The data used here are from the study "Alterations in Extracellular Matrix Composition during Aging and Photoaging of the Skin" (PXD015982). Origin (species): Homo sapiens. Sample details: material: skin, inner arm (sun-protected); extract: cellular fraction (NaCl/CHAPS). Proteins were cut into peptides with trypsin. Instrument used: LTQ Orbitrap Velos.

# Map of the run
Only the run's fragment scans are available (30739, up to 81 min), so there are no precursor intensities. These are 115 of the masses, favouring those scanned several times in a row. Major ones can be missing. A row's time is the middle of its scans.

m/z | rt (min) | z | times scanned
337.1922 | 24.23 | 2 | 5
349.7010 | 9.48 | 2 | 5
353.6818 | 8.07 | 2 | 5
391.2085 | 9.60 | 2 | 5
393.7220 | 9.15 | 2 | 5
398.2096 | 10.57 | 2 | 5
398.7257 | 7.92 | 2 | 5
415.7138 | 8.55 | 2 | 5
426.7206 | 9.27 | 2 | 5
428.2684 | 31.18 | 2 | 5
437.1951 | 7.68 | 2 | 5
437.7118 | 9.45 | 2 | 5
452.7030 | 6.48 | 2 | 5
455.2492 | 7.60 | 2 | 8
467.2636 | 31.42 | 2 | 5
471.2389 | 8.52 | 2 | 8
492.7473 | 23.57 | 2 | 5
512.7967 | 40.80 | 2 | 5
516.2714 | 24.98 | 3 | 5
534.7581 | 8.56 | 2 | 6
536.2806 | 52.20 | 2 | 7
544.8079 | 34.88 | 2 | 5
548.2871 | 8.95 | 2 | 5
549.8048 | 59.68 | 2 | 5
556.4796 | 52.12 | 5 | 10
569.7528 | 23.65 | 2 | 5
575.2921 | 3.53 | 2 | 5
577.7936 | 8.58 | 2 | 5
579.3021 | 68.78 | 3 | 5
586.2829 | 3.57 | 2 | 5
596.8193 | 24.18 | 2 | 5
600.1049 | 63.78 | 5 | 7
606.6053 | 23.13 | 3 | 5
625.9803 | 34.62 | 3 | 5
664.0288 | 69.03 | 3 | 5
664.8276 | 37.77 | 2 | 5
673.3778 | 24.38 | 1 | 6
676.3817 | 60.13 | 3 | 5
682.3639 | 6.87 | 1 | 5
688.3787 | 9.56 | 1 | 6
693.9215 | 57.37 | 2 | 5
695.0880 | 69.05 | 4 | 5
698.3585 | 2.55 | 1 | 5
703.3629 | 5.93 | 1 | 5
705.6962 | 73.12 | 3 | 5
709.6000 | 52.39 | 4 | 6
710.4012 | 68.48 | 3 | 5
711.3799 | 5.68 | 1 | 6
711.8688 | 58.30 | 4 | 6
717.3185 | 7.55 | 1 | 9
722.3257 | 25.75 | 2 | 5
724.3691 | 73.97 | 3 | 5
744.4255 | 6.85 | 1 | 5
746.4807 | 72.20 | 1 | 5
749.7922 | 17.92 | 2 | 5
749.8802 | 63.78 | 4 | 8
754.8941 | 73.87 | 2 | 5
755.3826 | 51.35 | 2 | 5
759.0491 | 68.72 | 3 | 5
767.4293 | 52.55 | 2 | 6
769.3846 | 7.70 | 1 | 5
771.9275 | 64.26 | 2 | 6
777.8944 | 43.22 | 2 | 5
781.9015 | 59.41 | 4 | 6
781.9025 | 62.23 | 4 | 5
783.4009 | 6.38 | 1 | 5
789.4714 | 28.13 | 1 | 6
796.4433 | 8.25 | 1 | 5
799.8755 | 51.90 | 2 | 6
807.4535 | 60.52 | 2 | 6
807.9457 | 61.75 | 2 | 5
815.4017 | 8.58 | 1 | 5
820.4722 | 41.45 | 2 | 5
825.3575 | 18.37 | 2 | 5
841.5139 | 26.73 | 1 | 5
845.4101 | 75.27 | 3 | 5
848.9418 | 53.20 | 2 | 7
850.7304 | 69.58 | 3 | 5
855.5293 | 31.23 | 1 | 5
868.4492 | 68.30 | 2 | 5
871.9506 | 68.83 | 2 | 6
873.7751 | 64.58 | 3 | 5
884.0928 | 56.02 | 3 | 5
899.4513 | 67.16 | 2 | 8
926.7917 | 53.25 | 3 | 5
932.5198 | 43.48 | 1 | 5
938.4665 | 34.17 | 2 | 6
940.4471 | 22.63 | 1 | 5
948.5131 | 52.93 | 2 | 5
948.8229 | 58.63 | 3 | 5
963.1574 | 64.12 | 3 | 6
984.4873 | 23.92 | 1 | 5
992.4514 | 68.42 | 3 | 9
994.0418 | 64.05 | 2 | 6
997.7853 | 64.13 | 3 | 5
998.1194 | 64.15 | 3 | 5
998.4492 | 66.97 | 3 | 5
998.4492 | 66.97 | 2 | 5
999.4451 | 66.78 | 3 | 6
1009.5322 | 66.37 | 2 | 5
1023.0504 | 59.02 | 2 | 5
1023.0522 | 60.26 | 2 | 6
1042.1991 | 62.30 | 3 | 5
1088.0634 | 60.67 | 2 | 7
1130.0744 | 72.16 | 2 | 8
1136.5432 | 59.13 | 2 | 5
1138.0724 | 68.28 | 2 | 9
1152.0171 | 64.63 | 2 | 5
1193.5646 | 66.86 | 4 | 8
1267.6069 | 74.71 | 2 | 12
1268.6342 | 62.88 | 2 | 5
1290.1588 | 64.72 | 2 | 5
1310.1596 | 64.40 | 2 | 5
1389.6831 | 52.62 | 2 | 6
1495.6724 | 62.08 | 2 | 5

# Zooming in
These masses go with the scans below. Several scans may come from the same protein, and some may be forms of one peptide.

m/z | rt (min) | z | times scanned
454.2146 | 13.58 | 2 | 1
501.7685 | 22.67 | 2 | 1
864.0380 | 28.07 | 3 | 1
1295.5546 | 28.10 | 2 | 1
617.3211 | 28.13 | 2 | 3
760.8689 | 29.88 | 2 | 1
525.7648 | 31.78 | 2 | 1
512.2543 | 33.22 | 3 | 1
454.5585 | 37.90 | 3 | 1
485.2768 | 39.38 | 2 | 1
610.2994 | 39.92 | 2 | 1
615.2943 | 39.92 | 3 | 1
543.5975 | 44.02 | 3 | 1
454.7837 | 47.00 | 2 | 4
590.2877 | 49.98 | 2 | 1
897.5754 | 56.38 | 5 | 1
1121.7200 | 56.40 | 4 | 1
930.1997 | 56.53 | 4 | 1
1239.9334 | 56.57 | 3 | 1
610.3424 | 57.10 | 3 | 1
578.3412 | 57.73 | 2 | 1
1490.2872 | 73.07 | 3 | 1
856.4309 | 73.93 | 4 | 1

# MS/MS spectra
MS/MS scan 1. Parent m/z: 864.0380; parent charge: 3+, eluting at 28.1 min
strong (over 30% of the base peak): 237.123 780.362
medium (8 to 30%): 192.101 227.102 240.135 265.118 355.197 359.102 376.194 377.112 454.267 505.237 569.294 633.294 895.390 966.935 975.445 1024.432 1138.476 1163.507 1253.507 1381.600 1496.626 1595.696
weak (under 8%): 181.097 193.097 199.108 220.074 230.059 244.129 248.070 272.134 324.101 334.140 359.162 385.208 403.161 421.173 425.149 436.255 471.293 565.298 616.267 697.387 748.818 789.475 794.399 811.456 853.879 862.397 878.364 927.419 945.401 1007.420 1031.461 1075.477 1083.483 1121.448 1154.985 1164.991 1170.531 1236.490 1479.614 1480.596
Assignments: {"376.194": "y(3) +SNR", "505.237": "y(4) +E", "633.294": "y(5) +Q", "780.362": "y(6) +F", "895.390": "y(7) +D", "1024.432": "y(8) +E", "1138.476": "y(9) +N", "1253.507": "y(10) +D", "1381.600": "y(11) +K", "1496.626": "y(12) +D", "748.818": "y(12)++", "1595.696": "y(13) +V", "862.397": "y(14)++ +K", "975.445": "y(16)++ +PE", "1083.483": "y(18)++ +SE", "1163.507": "y(19)++ +C[+57.0215]", "265.118": "b(2) +TY", "425.149": "b(3) +C[+57.0215]", "272.134": "y(2)-NH3", "616.267": "y(5)-NH3", "878.364": "y(7)-NH3", "1121.448": "y(9)-NH3", "853.879": "y(14)-NH3++", "966.935": "y(16)-NH3++", "1031.461": "y(17)-NH3++", "1154.985": "y(19)-NH3++", "237.123": "a(2)", "199.108": "internal EP-CO", "220.074": "internal C[+57.0215]S-CO", "227.102": "internal EP", "230.059": "internal C[+57.0215]S-H2O", "244.129": "internal DK", "248.070": "internal C[+57.0215]S", "324.101": "internal YC[+57.0215]", "355.197": "internal PEK", "359.102": "internal C[+57.0215]SE-H2O", "377.112": "internal C[+57.0215]SE", "454.267": "internal PEKV", "471.293": "internal KVDK", "569.294": "internal PEKVD", "697.387": "internal PEKVDK"}
Peptide: TYC[+57.0215]SEPEKVDKDNEDFQESNR
Confidence: 99%
Source protein: Ceruloplasmin (CP, P00450)

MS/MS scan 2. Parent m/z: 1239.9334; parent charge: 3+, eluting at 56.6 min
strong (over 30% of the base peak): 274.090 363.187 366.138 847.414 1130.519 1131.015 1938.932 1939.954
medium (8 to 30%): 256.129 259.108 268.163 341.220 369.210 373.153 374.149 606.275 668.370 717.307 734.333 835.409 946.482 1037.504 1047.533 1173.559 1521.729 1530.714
Assignments: {"363.187": "y(3) +DTK", "606.275": "y(5) +NE", "734.333": "y(6) +Q", "847.414": "y(7) +L", "946.482": "y(8) +V", "1047.533": "y(9) +T", "256.129": "b(3) +TPG", "369.210": "b(4) +I", "668.370": "b(6) +WL", "717.307": "y(6)-NH3", "341.220": "a(4)", "268.163": "internal PGI"}
Peptide: TPGIWLLHC[+57.0215]HVTDHIHAGMETTYTVLQNEDTK
Confidence: 90%
Source protein: Ceruloplasmin (CP, P00450)

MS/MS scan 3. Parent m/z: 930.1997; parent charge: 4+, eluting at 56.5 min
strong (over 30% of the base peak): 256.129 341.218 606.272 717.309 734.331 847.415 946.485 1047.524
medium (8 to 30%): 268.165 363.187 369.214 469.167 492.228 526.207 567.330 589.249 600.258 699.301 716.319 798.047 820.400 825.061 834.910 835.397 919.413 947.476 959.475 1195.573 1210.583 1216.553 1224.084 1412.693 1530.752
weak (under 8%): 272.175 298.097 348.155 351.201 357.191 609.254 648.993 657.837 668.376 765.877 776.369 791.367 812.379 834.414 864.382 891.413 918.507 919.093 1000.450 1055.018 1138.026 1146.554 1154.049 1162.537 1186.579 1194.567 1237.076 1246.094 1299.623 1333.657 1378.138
Same neutral mass as scan 2, in a different charge state and at about the same time. Shared peaks include that scan's b(4), b(6), y(3), y(5), y(6), y(7), y(8) and y(9).
Assignments: {"363.187": "y(3) +DTK", "492.228": "y(4) +E", "606.272": "y(5) +N", "734.331": "y(6) +Q", "847.415": "y(7) +L", "946.485": "y(8) +V", "1047.524": "y(9) +T", "1210.583": "y(10) +Y", "1412.693": "y(12) +TT", "256.129": "b(3) +TPG", "369.214": "b(4) +I", "668.376": "b(6) +WL", "918.507": "b(8) +LH", "657.837": "b(11)++ +C[+57.0215]HV", "1530.752": "b(13) +TD", "765.877": "b(13)++", "834.414": "b(14)++ +H", "959.475": "b(16)++ +IH", "589.249": "y(5)-NH3", "716.319": "y(6)-H2O", "717.309": "y(6)-NH3", "351.201": "b(4)-H2O", "341.218": "a(4)", "268.165": "internal PGI", "298.097": "internal HC[+57.0215]", "357.191": "internal GIW", "567.330": "internal PGIWL", "834.910": "b(14)++ 13C"}
Peptide: TPGIWLLHC[+57.0215]HVTDHIHAGMETTYTVLQNEDTK
Confidence: 99%
Source protein: Ceruloplasmin (CP, P00450)

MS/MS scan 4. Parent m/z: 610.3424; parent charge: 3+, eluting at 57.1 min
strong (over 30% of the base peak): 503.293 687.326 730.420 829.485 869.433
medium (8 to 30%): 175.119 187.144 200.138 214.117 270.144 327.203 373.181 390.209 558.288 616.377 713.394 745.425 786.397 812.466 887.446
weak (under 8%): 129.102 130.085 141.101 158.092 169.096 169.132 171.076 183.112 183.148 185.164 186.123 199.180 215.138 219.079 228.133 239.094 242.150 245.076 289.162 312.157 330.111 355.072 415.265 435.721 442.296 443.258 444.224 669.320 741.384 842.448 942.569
Assignments: {"175.119": "y(1) +R", "289.162": "y(2) +N", "390.209": "y(3) +T", "503.293": "y(4) +L", "616.377": "y(5) +I", "730.420": "y(6) +N", "829.485": "y(7) +V", "942.569": "y(8) +I", "443.258": "b(4)", "558.288": "b(5) +D", "687.326": "b(6) +E", "786.397": "b(7) +V", "887.446": "b(8) +T", "444.224": "b(8)++", "158.092": "y(1)-NH3", "373.181": "y(3)-NH3", "713.394": "y(6)-NH3", "812.466": "y(7)-NH3", "270.144": "b(2)-NH3", "669.320": "b(6)-H2O", "869.433": "b(8)-H2O", "415.265": "a(4)", "186.123": "internal VN-CO", "187.144": "internal TI-CO", "200.138": "internal NI-CO", "214.117": "internal VN", "215.138": "internal TI", "228.133": "internal NI", "245.076": "internal DE", "327.203": "internal IVN"}
Peptide: TK[+57.0215]GVDEVTIVNILTNR
Confidence: 40%
Close rivals: [+57.0215]-TKGVDEVTIVNILTNR, probability 35%
Source protein: Annexin A2 (ANXA2, P07355), if the peptide is right

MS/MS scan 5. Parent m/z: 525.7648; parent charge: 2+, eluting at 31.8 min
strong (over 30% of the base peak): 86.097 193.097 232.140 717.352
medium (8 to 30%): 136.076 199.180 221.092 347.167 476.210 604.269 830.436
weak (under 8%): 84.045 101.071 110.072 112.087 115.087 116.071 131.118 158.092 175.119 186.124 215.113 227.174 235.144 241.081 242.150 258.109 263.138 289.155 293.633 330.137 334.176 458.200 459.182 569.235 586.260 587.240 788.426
Assignments: {"175.119": "y(1) +R", "232.140": "y(2) +G", "347.167": "y(3) +D", "476.210": "y(4) +E", "604.269": "y(5) +Q", "717.352": "y(6) +L", "830.436": "y(7) +I", "221.092": "b(2) +GY", "334.176": "b(3) +I", "158.092": "y(1)-NH3", "215.113": "y(2)-NH3", "330.137": "y(3)-NH3", "458.200": "y(4)-H2O", "459.182": "y(4)-NH3", "586.260": "y(5)-H2O", "587.240": "y(5)-NH3", "293.633": "y(5)-H2O++", "193.097": "a(2)", "199.180": "internal IL-CO", "227.174": "internal IL", "242.150": "internal LQ", "258.109": "internal QE", "84.045": "immonium E-H2O", "86.097": "immonium L/I", "101.071": "immonium Q", "112.087": "immonium R-NH3", "136.076": "immonium Y"}
Peptide: GYILQEDGR
Confidence: 99%
Source protein: Fibrillin-1 (FBN1, P35555)

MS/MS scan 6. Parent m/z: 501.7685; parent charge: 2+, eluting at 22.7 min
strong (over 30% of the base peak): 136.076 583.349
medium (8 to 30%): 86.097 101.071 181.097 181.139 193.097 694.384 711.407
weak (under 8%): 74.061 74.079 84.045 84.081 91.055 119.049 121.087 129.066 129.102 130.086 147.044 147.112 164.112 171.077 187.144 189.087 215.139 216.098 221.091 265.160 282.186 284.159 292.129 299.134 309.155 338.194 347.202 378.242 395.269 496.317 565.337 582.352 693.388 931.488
Assignments: {"181.139": "y(1) +R[+6.0201]", "282.186": "y(2) +T", "395.269": "y(3) +L", "496.317": "y(4) +T", "583.349": "y(5) +S", "711.407": "y(6) +Q", "931.488": "y(8) +GY", "129.066": "b(2) +AG", "292.129": "b(3) +Y", "164.112": "y(1)-NH3", "265.160": "y(2)-NH3", "378.242": "y(3)-NH3", "565.337": "y(5)-H2O", "694.384": "y(6)-NH3", "347.202": "y(6)-H2O++", "101.071": "a(2)", "171.077": "internal ST-H2O", "187.144": "internal TL-CO", "189.087": "internal ST", "193.097": "internal GY-CO", "215.139": "internal TL", "216.098": "internal QS", "221.091": "internal GY", "74.061": "immonium T", "84.045": "immonium Q-NH3", "86.097": "immonium L/I", "136.076": "immonium Y"}
Peptide: AGYQSTLTR[+6.0201]
Confidence: 99%
Source protein: Fibrillin-1 (FBN1, P35555)

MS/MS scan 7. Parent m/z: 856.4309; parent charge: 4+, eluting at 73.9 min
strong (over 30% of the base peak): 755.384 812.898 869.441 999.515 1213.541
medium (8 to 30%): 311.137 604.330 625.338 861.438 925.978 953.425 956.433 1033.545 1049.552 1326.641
Assignments: {"755.384": "y(14)++", "812.898": "y(15)++ +D", "869.441": "y(16)++ +I", "925.978": "y(17)++ +L", "999.515": "y(18)++ +F", "861.438": "y(24)+++", "625.338": "b(6)", "956.433": "b(9) +ESD", "1213.541": "b(12) +AAD", "1326.641": "b(13) +I", "1033.545": "y(9)-NH3"}
Peptide: YPPPAVESDAADIVFLIDSSEGVRPD[-18.0106]GFAHIR
Confidence: 20%
Close rivals: YPPPAVESDAADIVFLIDS[-18.0106]SEGVRPDGFAHIR, probability 5%; YPPPAVESDAADIVFLIDSS[-18.0106]EGVRPDGFAHIR, probability 5%
Source protein: Collagen alpha-3(VI) chain (COL6A3, P12111), if the peptide is right

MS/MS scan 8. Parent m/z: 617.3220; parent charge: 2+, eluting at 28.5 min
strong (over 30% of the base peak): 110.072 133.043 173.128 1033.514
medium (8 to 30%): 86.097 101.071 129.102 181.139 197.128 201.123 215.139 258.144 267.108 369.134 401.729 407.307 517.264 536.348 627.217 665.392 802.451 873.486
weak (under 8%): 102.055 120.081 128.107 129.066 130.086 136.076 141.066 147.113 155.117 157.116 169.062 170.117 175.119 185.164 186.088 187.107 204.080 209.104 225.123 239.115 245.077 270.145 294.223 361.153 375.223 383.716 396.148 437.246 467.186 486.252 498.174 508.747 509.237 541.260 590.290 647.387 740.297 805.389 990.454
Assignments: {"181.139": "y(1) +R[+6.0201]", "294.223": "y(2) +L", "407.307": "y(3) +L", "536.348": "y(4) +E", "665.392": "y(5) +E", "802.451": "y(6) +H", "401.729": "y(6)++", "873.486": "y(7) +A", "437.246": "y(7)++", "1033.514": "y(8) +C[+57.0215]", "517.264": "y(8)++", "201.123": "b(2) +TV", "361.153": "b(3) +C[+57.0215]", "647.387": "y(5)-H2O", "508.747": "y(8)-NH3++", "173.128": "a(2)", "209.104": "internal AH", "239.115": "internal HE-CO", "267.108": "internal HE", "369.134": "internal C[+57.0215]AH", "396.148": "internal HEE", "467.186": "internal AHEE", "498.174": "internal C[+57.0215]AHE", "509.237": "internal HEEL", "86.097": "immonium L/I", "102.055": "immonium E", "110.072": "immonium H", "133.043": "immonium C(cam)"}
Peptide: TVC[+57.0215]AHEELLR[+6.0201]
Confidence: 99%
Source protein: Microfibrillar-associated protein 2 (MFAP2, P55001)

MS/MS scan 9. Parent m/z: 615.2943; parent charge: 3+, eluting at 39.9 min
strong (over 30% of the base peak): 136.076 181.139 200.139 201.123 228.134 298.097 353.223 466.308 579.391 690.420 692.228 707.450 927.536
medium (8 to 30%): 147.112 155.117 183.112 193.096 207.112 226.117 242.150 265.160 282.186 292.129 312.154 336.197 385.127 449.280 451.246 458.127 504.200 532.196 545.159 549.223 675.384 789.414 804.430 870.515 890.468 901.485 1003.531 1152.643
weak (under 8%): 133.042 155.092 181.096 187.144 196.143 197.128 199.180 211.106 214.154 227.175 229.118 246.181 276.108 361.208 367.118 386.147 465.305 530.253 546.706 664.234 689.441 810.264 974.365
Assignments: {"181.139": "y(1) +R[+6.0201]", "282.186": "y(2) +T", "353.223": "y(3) +A", "466.308": "y(4) +L", "579.391": "y(5) +L", "707.450": "y(6) +Q", "870.515": "y(7) +Y", "927.536": "y(8) +G", "1152.643": "y(10) +PQ", "532.196": "b(4)", "692.228": "b(5) +C[+57.0215]", "974.365": "b(8) +PQG", "265.160": "y(2)-NH3", "336.197": "y(3)-NH3", "449.280": "y(4)-NH3", "689.441": "y(6)-H2O", "690.420": "y(6)-NH3", "207.112": "a(2)", "504.200": "a(4)", "664.234": "a(5)", "199.180": "internal LL-CO", "214.154": "internal QL-CO", "226.117": "internal PQ", "227.175": "internal LL", "242.150": "internal QL", "292.129": "internal YQ", "298.097": "internal C[+57.0215]H", "367.118": "internal SC[+57.0215]H-H2O", "385.127": "internal SC[+57.0215]H", "386.147": "internal C[+57.0215]PQ", "458.127": "internal C[+57.0215]HC[+57.0215]", "545.159": "internal SC[+57.0215]HC[+57.0215]", "133.042": "immonium C(cam)", "136.076": "immonium Y"}
Peptide: FSC[+57.0215]HC[+57.0215]PQGYQLLATR[+6.0201]
Confidence: 99%
Source protein: EGF-containing fibulin-like extracellular matrix protein 2 (EFEMP2, O95967)

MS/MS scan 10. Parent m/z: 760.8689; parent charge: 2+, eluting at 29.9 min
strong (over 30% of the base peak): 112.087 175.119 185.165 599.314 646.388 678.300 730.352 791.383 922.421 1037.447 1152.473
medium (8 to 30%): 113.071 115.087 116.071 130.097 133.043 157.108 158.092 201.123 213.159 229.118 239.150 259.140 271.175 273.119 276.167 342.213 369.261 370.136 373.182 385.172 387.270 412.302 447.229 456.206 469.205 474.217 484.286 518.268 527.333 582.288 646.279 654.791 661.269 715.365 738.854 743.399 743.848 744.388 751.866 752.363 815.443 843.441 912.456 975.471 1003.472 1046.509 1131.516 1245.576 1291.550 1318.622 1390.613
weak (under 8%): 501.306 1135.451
Assignments: {"175.119": "y(1) +R", "276.167": "y(2) +T", "447.229": "y(4) +GN", "518.268": "y(5) +A", "678.300": "y(6) +C[+57.0215]", "791.383": "y(7) +L", "922.421": "y(8) +M", "1037.447": "y(9) +D", "1152.473": "y(10) +D", "654.791": "y(11)++ +R", "213.159": "b(2) +IV", "369.261": "b(3) +R", "484.286": "b(4) +D", "599.314": "b(5) +D", "730.352": "b(6) +M", "843.441": "b(7) +L", "1003.472": "b(8) +C[+57.0215]", "1131.516": "b(10) +AG", "1245.576": "b(11) +N", "157.108": "y(1)-H2O", "158.092": "y(1)-NH3", "259.140": "y(2)-NH3", "373.182": "y(3)-NH3", "661.269": "y(6)-NH3", "1135.451": "y(10)-NH3", "1291.550": "y(11)-NH3", "646.279": "y(11)-NH3++", "1390.613": "y(12)-NH3", "582.288": "b(5)-NH3", "185.165": "a(2)", "815.443": "a(7)", "975.471": "a(8)", "751.866": "p-H2O++", "752.363": "p-NH3++", "273.119": "internal GNT", "112.087": "immonium R-NH3", "133.043": "immonium C(cam)"}
Peptide: IVRDDMLC[+57.0215]AGNTR
Confidence: 99%
Source protein: Tryptase beta-2 (TPSB2, P20231) (or a close relative)

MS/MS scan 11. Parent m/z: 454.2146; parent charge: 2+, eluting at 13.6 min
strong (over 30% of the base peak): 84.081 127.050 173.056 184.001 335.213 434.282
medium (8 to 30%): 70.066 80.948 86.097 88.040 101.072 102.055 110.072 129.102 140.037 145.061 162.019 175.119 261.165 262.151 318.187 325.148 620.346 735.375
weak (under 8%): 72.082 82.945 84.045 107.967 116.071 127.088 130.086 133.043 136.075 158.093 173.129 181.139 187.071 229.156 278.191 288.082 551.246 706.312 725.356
Assignments: {"181.139": "y(1) +R[+6.0201]", "278.191": "y(2) +P", "335.213": "y(3) +G", "434.282": "y(4) +V", "620.346": "y(6) +GE", "735.375": "y(7) +D", "173.056": "b(2) +GD", "288.082": "b(3) +D", "261.165": "y(2)-NH3", "318.187": "y(3)-NH3", "145.061": "a(2)", "70.066": "immonium P", "72.082": "immonium V", "84.045": "immonium E-H2O", "88.040": "immonium D", "102.055": "immonium E"}
Peptide: GDDGEVGPR[+6.0201]
Confidence: 99%
Source protein: Collagen alpha-1(V) chain (COL5A1, P20908)

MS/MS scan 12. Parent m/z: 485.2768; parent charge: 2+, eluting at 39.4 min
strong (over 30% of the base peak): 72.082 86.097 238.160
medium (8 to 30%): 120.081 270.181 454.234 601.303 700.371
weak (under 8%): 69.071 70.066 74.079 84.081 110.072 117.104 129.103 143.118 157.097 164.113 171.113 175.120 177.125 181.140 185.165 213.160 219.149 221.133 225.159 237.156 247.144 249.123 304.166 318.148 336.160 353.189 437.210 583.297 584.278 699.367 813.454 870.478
Assignments: {"181.140": "y(1) +R[+6.0201]", "238.160": "y(2) +G", "353.189": "y(3) +D", "454.234": "y(4) +T", "601.303": "y(5) +F", "700.371": "y(6) +V", "813.454": "y(7) +L", "870.478": "y(8) +G", "157.097": "b(2) +VG", "270.181": "b(3) +L", "164.113": "y(1)-NH3", "221.133": "y(2)-NH3", "336.160": "y(3)-NH3", "437.210": "y(4)-NH3", "583.297": "y(5)-H2O", "584.278": "y(5)-NH3", "129.103": "a(2)", "143.118": "internal GL-CO", "171.113": "internal GL", "185.165": "internal LV-CO", "213.160": "internal LV", "219.149": "internal VF-CO", "247.144": "internal VF", "249.123": "internal FT", "72.082": "immonium V", "86.097": "immonium L/I", "120.081": "immonium F"}
Peptide: VGLVFTDGR[+6.0201]
Confidence: 50%
Close rivals: VGIVFTDGR[+6.0201], probability 50%
Source protein: Matrilin-4 (MATN4, O95460) (or a close relative)

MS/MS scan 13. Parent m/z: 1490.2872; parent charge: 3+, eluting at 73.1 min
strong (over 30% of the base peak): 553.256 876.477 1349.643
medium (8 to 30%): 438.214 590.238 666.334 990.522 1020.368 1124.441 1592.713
Assignments: {"553.256": "y(4)", "666.334": "y(5) +L", "876.477": "y(7) +PL", "990.522": "y(8) +N", "1349.643": "y(11) +C[+57.0215]AQ", "1592.713": "y(13) +NE"}
Peptide: NVIGGFEC[+57.0215]TC[+57.0215]EEGFEPGPMM[+15.9949]TC[+57.0215]EDINEC[+57.0215]AQNPLLC[+57.0215]AFR
Confidence: 30%
Close rivals: NVIGGFEC[+57.0215]TC[+57.0215]EEGFEPGPM[+15.9949]MTC[+57.0215]EDINEC[+57.0215]AQNPLLC[+57.0215]AFR, probability 30%
Source protein: Fibrillin-1 (FBN1, P35555), if the peptide is right

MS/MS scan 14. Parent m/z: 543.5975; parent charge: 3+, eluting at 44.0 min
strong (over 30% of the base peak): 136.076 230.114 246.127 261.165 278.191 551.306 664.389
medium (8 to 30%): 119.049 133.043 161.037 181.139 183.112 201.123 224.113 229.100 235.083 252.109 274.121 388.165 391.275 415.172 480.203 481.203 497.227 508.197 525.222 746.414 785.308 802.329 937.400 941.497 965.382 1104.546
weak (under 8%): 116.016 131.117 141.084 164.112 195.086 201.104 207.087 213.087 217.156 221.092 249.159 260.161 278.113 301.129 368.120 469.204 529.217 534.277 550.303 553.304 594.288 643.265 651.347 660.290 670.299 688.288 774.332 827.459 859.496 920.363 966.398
Assignments: {"181.139": "y(1) +R[+6.0201]", "278.191": "y(2) +P", "391.275": "y(3) +L", "551.306": "y(4) +C[+57.0215]", "664.389": "y(5) +L", "827.459": "y(6) +Y", "941.497": "y(8) +GG", "274.121": "b(2) +C[+57.0215]I", "388.165": "b(3) +N", "525.222": "b(4) +H", "688.288": "b(5) +Y", "802.329": "b(7) +GG", "164.112": "y(1)-NH3", "261.165": "y(2)-NH3", "534.277": "y(4)-NH3", "508.197": "b(4)-NH3", "785.308": "b(7)-NH3", "133.043": "a(1)", "246.127": "a(2)", "497.227": "a(4)", "660.290": "a(5)", "774.332": "a(7)", "221.092": "internal YG", "224.113": "internal NH-CO", "252.109": "internal NH", "278.113": "internal YGG", "301.129": "internal HY", "415.172": "internal NHY", "136.076": "immonium Y"}
Peptide: C[+57.0215]INHYGGYLC[+57.0215]LPR[+6.0201]
Confidence: 99%
Source protein: EGF-containing fibulin-like extracellular matrix protein 2 (EFEMP2, O95967)

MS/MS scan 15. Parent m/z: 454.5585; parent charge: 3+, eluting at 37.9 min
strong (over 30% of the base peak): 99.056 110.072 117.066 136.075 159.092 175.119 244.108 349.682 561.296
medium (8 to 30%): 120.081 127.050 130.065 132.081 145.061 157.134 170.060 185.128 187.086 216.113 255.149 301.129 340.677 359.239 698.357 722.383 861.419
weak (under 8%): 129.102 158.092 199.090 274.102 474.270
Assignments: {"175.119": "y(1) +R", "359.239": "y(3) +AI", "474.270": "y(4) +D", "561.296": "y(5) +S", "698.357": "y(6) +H", "349.682": "y(6)++", "861.419": "y(7) +Y", "145.061": "b(2) +GS", "158.092": "y(1)-NH3", "340.677": "y(6)-H2O++", "127.050": "b(2)-H2O", "117.066": "a(2)", "157.134": "internal AI-CO", "185.128": "internal AI", "216.113": "internal GW-CO", "244.108": "internal GW", "274.102": "internal SDA", "301.129": "internal YH", "110.072": "immonium H", "136.075": "immonium Y", "159.092": "immonium W"}
Peptide: GSGWLYHSDAIR
Confidence: 99%
Source protein: Plakophilin-1 (PKP1, Q13835)

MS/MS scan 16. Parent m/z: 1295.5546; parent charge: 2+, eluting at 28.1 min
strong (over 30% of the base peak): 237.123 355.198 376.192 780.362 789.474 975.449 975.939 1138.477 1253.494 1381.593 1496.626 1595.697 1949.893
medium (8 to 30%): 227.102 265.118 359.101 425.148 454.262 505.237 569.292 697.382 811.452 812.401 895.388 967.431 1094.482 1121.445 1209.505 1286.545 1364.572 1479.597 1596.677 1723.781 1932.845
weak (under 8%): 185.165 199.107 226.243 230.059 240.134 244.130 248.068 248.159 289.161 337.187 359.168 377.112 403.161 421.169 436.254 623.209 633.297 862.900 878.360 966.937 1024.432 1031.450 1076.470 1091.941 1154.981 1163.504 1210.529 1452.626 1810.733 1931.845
Same neutral mass as scan 1, in a different charge state and at about the same time. Recurring here: scan 1's y(8), y(9), y(10), y(11), y(12), y(13), y(16)++ and y(19)++.
Assignments: {"289.161": "y(2) +NR", "376.192": "y(3) +S", "505.237": "y(4) +E", "633.297": "y(5) +Q", "780.362": "y(6) +F", "895.388": "y(7) +D", "1024.432": "y(8) +E", "1138.477": "y(9) +N", "1253.494": "y(10) +D", "1381.593": "y(11) +K", "1496.626": "y(12) +D", "1595.697": "y(13) +V", "1723.781": "y(14) +K", "1949.893": "y(16) +PE", "975.449": "y(16)++", "1163.504": "y(19)++ +C[+57.0215]SE", "265.118": "b(2) +TY", "425.148": "b(3) +C[+57.0215]", "1094.482": "b(9)", "1209.505": "b(10) +D", "1452.626": "b(12) +KD", "1810.733": "b(15) +NED", "359.168": "y(3)-NH3", "878.360": "y(7)-NH3", "1121.445": "y(9)-NH3", "1364.572": "y(11)-NH3", "1479.597": "y(12)-NH3", "1931.845": "y(16)-H2O", "1932.845": "y(16)-NH3", "966.937": "y(16)-NH3++", "1031.450": "y(17)-NH3++", "1154.981": "y(19)-NH3++", "623.209": "b(5)-H2O", "1076.470": "b(9)-H2O", "237.123": "a(2)", "1286.545": "p-H2O++", "199.107": "internal EP-CO", "227.102": "internal EP", "230.059": "internal C[+57.0215]S-H2O", "244.130": "internal DK", "248.068": "internal C[+57.0215]S", "337.187": "internal PEK-H2O", "355.198": "internal PEK", "359.101": "internal C[+57.0215]SE-H2O", "377.112": "internal C[+57.0215]SE", "454.262": "internal PEKV", "569.292": "internal PEKVD", "697.382": "internal PEKVDK"}
Peptide: TYC[+57.0215]SEPEKVDKDNEDFQESNR
Confidence: 99%
Source protein: Ceruloplasmin (CP, P00450)

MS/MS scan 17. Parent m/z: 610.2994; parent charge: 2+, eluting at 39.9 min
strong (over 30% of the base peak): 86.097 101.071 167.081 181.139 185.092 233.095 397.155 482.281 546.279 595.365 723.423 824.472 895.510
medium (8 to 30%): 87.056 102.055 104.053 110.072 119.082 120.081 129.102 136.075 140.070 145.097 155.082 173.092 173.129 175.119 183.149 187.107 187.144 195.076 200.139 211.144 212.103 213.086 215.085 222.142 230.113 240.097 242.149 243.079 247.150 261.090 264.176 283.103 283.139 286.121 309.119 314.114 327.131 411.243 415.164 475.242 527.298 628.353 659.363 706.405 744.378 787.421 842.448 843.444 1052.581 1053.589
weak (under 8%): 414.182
Assignments: {"181.139": "y(1) +R[+6.0201]", "475.242": "y(3) +FM[+15.9949]", "546.279": "y(4) +A", "659.363": "y(5) +L", "787.421": "y(6) +Q", "261.090": "b(2) +EM", "264.176": "y(2)-CH4SO", "411.243": "y(3)-CH4SO", "482.281": "y(4)-CH4SO", "595.365": "y(5)-CH4SO", "723.423": "y(6)-CH4SO", "824.472": "y(7)-CH4SO", "895.510": "y(8)-CH4SO", "243.079": "b(2)-H2O", "314.114": "b(3)-H2O", "415.164": "b(4)-H2O", "102.055": "a(1)", "233.095": "a(2)", "86.097": "immonium L/I", "101.071": "immonium Q", "104.053": "immonium M", "120.081": "immonium F"}
Peptide: EMATQLAFM[+15.9949]R[+6.0201]
Confidence: 99%
Source protein: Collagen alpha-2(I) chain (COL1A2, P08123)

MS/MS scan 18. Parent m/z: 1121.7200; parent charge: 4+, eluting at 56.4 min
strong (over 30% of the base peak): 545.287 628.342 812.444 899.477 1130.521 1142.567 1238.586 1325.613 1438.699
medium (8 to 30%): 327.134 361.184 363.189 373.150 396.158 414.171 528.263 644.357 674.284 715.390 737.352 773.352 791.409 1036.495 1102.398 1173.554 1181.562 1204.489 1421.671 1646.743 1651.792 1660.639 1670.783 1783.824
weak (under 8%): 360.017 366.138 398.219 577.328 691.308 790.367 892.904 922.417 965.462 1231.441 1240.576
Assignments: {"545.287": "y(4)", "644.357": "y(5) +V", "715.390": "y(6) +A", "812.444": "y(7) +P", "899.477": "y(8) +S", "1142.567": "y(10) +GW", "1646.743": "y(14)", "1783.824": "y(15) +H", "327.134": "b(2) +YY", "414.171": "b(3) +S", "528.263": "y(4)-NH3", "398.219": "y(7)-NH3++", "1240.576": "y(11)-NH3", "396.158": "b(3)-H2O"}
Peptide: YYSYYC[+57.0215]DEHFETPSGSYWDHIHC[+57.0215]TQDGWSPAVPC[+57.0215]LR
Confidence: 90%
Source protein: Complement factor H (CFH, P08603)

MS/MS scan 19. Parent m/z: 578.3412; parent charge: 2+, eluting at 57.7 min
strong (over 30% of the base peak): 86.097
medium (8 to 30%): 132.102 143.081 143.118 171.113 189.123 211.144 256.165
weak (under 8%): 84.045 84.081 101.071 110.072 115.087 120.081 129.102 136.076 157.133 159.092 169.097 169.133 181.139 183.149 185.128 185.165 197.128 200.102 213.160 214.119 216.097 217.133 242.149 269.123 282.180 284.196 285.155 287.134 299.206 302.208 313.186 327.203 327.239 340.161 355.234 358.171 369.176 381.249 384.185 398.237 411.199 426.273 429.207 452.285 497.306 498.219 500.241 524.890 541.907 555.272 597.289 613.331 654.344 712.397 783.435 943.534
Assignments: -
Peptide: unidentified

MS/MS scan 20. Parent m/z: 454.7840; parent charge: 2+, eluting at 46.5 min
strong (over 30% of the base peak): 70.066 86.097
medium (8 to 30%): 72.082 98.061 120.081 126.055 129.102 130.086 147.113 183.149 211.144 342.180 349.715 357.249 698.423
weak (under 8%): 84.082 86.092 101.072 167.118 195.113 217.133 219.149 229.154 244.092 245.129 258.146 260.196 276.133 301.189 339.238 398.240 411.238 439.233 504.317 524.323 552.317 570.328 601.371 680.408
Assignments: {"147.113": "y(1) +K", "260.196": "y(2) +L", "357.249": "y(3) +P", "504.317": "y(4) +F", "601.371": "y(5) +P", "301.189": "y(5)++", "698.423": "y(6) +P", "349.715": "y(6)++", "398.240": "y(7)++ +P", "211.144": "b(2) +LP", "552.317": "b(5) +PPF", "129.102": "y(1)-H2O", "130.086": "y(1)-NH3", "339.238": "y(3)-H2O", "183.149": "a(2)", "524.323": "a(5)", "167.118": "internal PP-CO", "195.113": "internal PP", "217.133": "internal PF-CO", "245.129": "internal PF", "342.180": "internal PPF", "439.233": "internal PPPF", "70.066": "immonium P", "84.082": "immonium K-NH3", "86.097": "immonium L/I", "120.081": "immonium F"}
Peptide: LPPPFPLK
Confidence: 99%
Source protein: Tryptase beta-2 (TPSB2, P20231) (or a close relative)

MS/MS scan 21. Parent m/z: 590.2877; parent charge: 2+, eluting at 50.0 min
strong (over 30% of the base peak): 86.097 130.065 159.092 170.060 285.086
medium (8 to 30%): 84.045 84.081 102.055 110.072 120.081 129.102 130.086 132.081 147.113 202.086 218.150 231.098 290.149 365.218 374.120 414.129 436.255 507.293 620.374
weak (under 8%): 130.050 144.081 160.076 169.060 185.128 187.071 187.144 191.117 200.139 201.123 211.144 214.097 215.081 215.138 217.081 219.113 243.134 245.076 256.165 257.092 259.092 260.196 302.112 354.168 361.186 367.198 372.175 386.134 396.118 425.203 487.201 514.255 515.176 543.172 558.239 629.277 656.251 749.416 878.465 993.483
Assignments: {"147.113": "y(1) +K", "218.150": "y(2) +A", "365.218": "y(3) +F", "436.255": "y(4) +A", "507.293": "y(5) +A", "620.374": "y(6) +L", "749.416": "y(7) +E", "878.465": "y(8) +E", "993.483": "y(9) +D", "302.112": "b(2) +WD", "129.102": "y(1)-H2O", "130.086": "y(1)-NH3", "200.139": "y(2)-H2O", "201.123": "y(2)-NH3", "185.128": "internal LA", "191.117": "internal AF-CO", "215.138": "internal EL-CO", "217.081": "internal DE-CO", "219.113": "internal AF", "231.098": "internal EE-CO", "243.134": "internal EL", "245.076": "internal DE", "256.165": "internal LAA", "259.092": "internal EE", "290.149": "internal AAF", "354.168": "internal EEL-H2O", "361.186": "internal AAFA", "372.175": "internal EEL", "374.120": "internal DEE", "487.201": "internal DEEL", "84.045": "immonium E-H2O", "84.081": "immonium K-NH3", "86.097": "immonium L/I", "102.055": "immonium E", "120.081": "immonium F", "159.092": "immonium W"}
Peptide: WDEELAAFAK
Confidence: 99%
Source protein: Peptidase inhibitor 16 (PI16, Q6UXB8)

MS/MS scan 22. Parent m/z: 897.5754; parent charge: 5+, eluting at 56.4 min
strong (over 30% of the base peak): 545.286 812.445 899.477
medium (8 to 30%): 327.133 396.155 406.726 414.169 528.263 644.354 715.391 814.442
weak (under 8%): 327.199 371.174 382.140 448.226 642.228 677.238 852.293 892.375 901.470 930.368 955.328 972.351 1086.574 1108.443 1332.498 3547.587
The same neutral mass as scan 18, in a different charge state and at about the same time. Shared peaks include that scan's b(2), b(3), y(4), y(5), y(6), y(7) and y(8).
Assignments: {"545.286": "y(4)", "644.354": "y(5) +V", "715.391": "y(6) +A", "812.445": "y(7) +P", "406.726": "y(7)++", "899.477": "y(8) +S", "327.133": "b(2) +YY", "414.169": "b(3) +S", "528.263": "y(4)-NH3", "396.155": "b(3)-H2O", "371.174": "internal WSP"}
Peptide: YYSYYC[+57.0215]DEHFETPSGSYWDHIHC[+57.0215]TQDGWSPAVPC[+57.0215]LR
Confidence: 60%
Source protein: Complement factor H (CFH, P08603), if the peptide is right

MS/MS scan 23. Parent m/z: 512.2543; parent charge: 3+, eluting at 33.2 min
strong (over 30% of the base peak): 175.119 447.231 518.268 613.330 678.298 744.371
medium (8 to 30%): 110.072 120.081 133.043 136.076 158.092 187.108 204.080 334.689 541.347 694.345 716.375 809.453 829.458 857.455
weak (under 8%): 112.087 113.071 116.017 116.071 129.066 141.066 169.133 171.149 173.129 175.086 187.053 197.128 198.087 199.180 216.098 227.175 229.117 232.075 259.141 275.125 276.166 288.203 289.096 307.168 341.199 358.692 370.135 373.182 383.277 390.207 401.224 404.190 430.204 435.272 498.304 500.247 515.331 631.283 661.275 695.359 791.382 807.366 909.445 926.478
Compared with scan 10, the neutral mass is about 14.02 Da heavier. Recurring here: that scan's y(1), y(2), y(4), y(5), y(6) and y(7). Shifted by that mass: that scan's b(3) to 383.277, b(4) to 498.304, b(5) to 613.330, b(6) to 744.371, b(7) to 857.455.
Assignments: {"175.119": "y(1) +R", "276.166": "y(2) +T", "390.207": "y(3) +N", "447.231": "y(4) +G", "518.268": "y(5) +A", "678.298": "y(6) +C[+57.0215]", "791.382": "y(7) +L", "383.277": "b(3) +IVR[+14.0157]", "498.304": "b(4) +D", "613.330": "b(5) +D", "307.168": "b(5)++", "744.371": "b(6) +M", "857.455": "b(7) +L", "158.092": "y(1)-NH3", "259.141": "y(2)-NH3", "373.182": "y(3)-NH3", "430.204": "y(4)-NH3", "661.275": "y(6)-NH3", "716.375": "a(6)", "829.458": "a(7)", "129.066": "internal AG", "198.087": "internal NT-H2O", "204.080": "internal C[+57.0215]A-CO", "216.098": "internal NT", "232.075": "internal C[+57.0215]A", "289.096": "internal C[+57.0215]AG", "500.247": "internal VR[+14.0157]DD", "112.087": "immonium R-NH3", "133.043": "immonium C(cam)"}
Peptide: IVR[+14.0157]DDMLC[+57.0215]AGNTR
Confidence: 60%
Close rivals: IVRD[+14.0157]DMLC[+57.0215]AGNTR, probability 10%
Source protein: Tryptase beta-2 (TPSB2, P20231) (or a close relative), if the peptide is right

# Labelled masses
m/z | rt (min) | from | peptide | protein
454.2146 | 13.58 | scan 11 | GDDGEVGPR[+6.0201] | COL5A1
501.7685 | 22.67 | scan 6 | AGYQSTLTR[+6.0201] | FBN1
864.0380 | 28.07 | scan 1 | TYC[+57.0215]SEPEKVDKDNEDFQESNR | CP
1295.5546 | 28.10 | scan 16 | TYC[+57.0215]SEPEKVDKDNEDFQESNR | CP
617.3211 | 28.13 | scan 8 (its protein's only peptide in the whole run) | TVC[+57.0215]AHEELLR[+6.0201] | MFAP2 (rests on one peptide)
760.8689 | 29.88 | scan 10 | IVRDDMLC[+57.0215]AGNTR | TPSB2 (or a close relative)
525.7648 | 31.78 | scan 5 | GYILQEDGR | FBN1
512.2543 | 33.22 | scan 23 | IVR[+14.0157]DDMLC[+57.0215]AGNTR (uncertain) | TPSB2 (or a close relative), if the peptide is right
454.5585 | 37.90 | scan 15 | GSGWLYHSDAIR | PKP1
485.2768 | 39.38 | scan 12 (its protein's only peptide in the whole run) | VGLVFTDGR[+6.0201] (I or L uncertain) | MATN4 (or a close relative) (rests on one peptide)
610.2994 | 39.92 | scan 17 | EMATQLAFM[+15.9949]R[+6.0201] | COL1A2
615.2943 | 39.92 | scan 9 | FSC[+57.0215]HC[+57.0215]PQGYQLLATR[+6.0201] | EFEMP2
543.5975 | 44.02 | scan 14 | C[+57.0215]INHYGGYLC[+57.0215]LPR[+6.0201] | EFEMP2
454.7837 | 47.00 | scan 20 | LPPPFPLK | TPSB2 (or a close relative)
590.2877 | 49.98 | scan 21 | WDEELAAFAK | PI16
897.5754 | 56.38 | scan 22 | YYSYYC[+57.0215]DEHFETPSGSYWDHIHC[+57.0215]TQDGWSPAVPC[+57.0215]LR (uncertain) | CFH, if the peptide is right
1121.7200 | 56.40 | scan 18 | YYSYYC[+57.0215]DEHFETPSGSYWDHIHC[+57.0215]TQDGWSPAVPC[+57.0215]LR | CFH
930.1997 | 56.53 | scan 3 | TPGIWLLHC[+57.0215]HVTDHIHAGMETTYTVLQNEDTK | CP
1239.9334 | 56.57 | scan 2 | TPGIWLLHC[+57.0215]HVTDHIHAGMETTYTVLQNEDTK | CP
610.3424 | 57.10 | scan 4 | TK[+57.0215]GVDEVTIVNILTNR (only a guess) | ANXA2, if the peptide is right
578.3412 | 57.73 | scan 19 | no label | -
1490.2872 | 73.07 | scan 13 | NVIGGFEC[+57.0215]TC[+57.0215]EEGFEPGPMM[+15.9949]TC[+57.0215]EDINEC[+57.0215]AQNPLLC[+57.0215]AFR (only a guess) | FBN1, if the peptide is right
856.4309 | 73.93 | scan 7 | YPPPAVESDAADIVFLIDSSEGVRPD[-18.0106]GFAHIR (only a guess) | COL6A3, if the peptide is right

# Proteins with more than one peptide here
- Scans 1, 2, 3 and 16: 2 peptides of Ceruloplasmin (CP, P00450). These scans cover residues 238-258 and 1032-1063 of its 1065 residues.
- Scans 5 and 6: 2 peptides of Fibrillin-1 (FBN1, P35555). These scans cover residues 517-525 and 2473-2481 of its 2871 residues. Scan 13 may belong here too.
- Scans 9 and 14: 2 peptides of EGF-containing fibulin-like extracellular matrix protein 2 (EFEMP2, O95967). These scans cover residues 71-83 and 265-279 of its 443 residues.
- Scans 10 and 20: 2 peptides of Tryptase beta-2 (TPSB2, P20231). These scans cover residues 169-176 and 204-216 of its 275 residues. Each could also come from a close relative. Scan 23 may belong here too.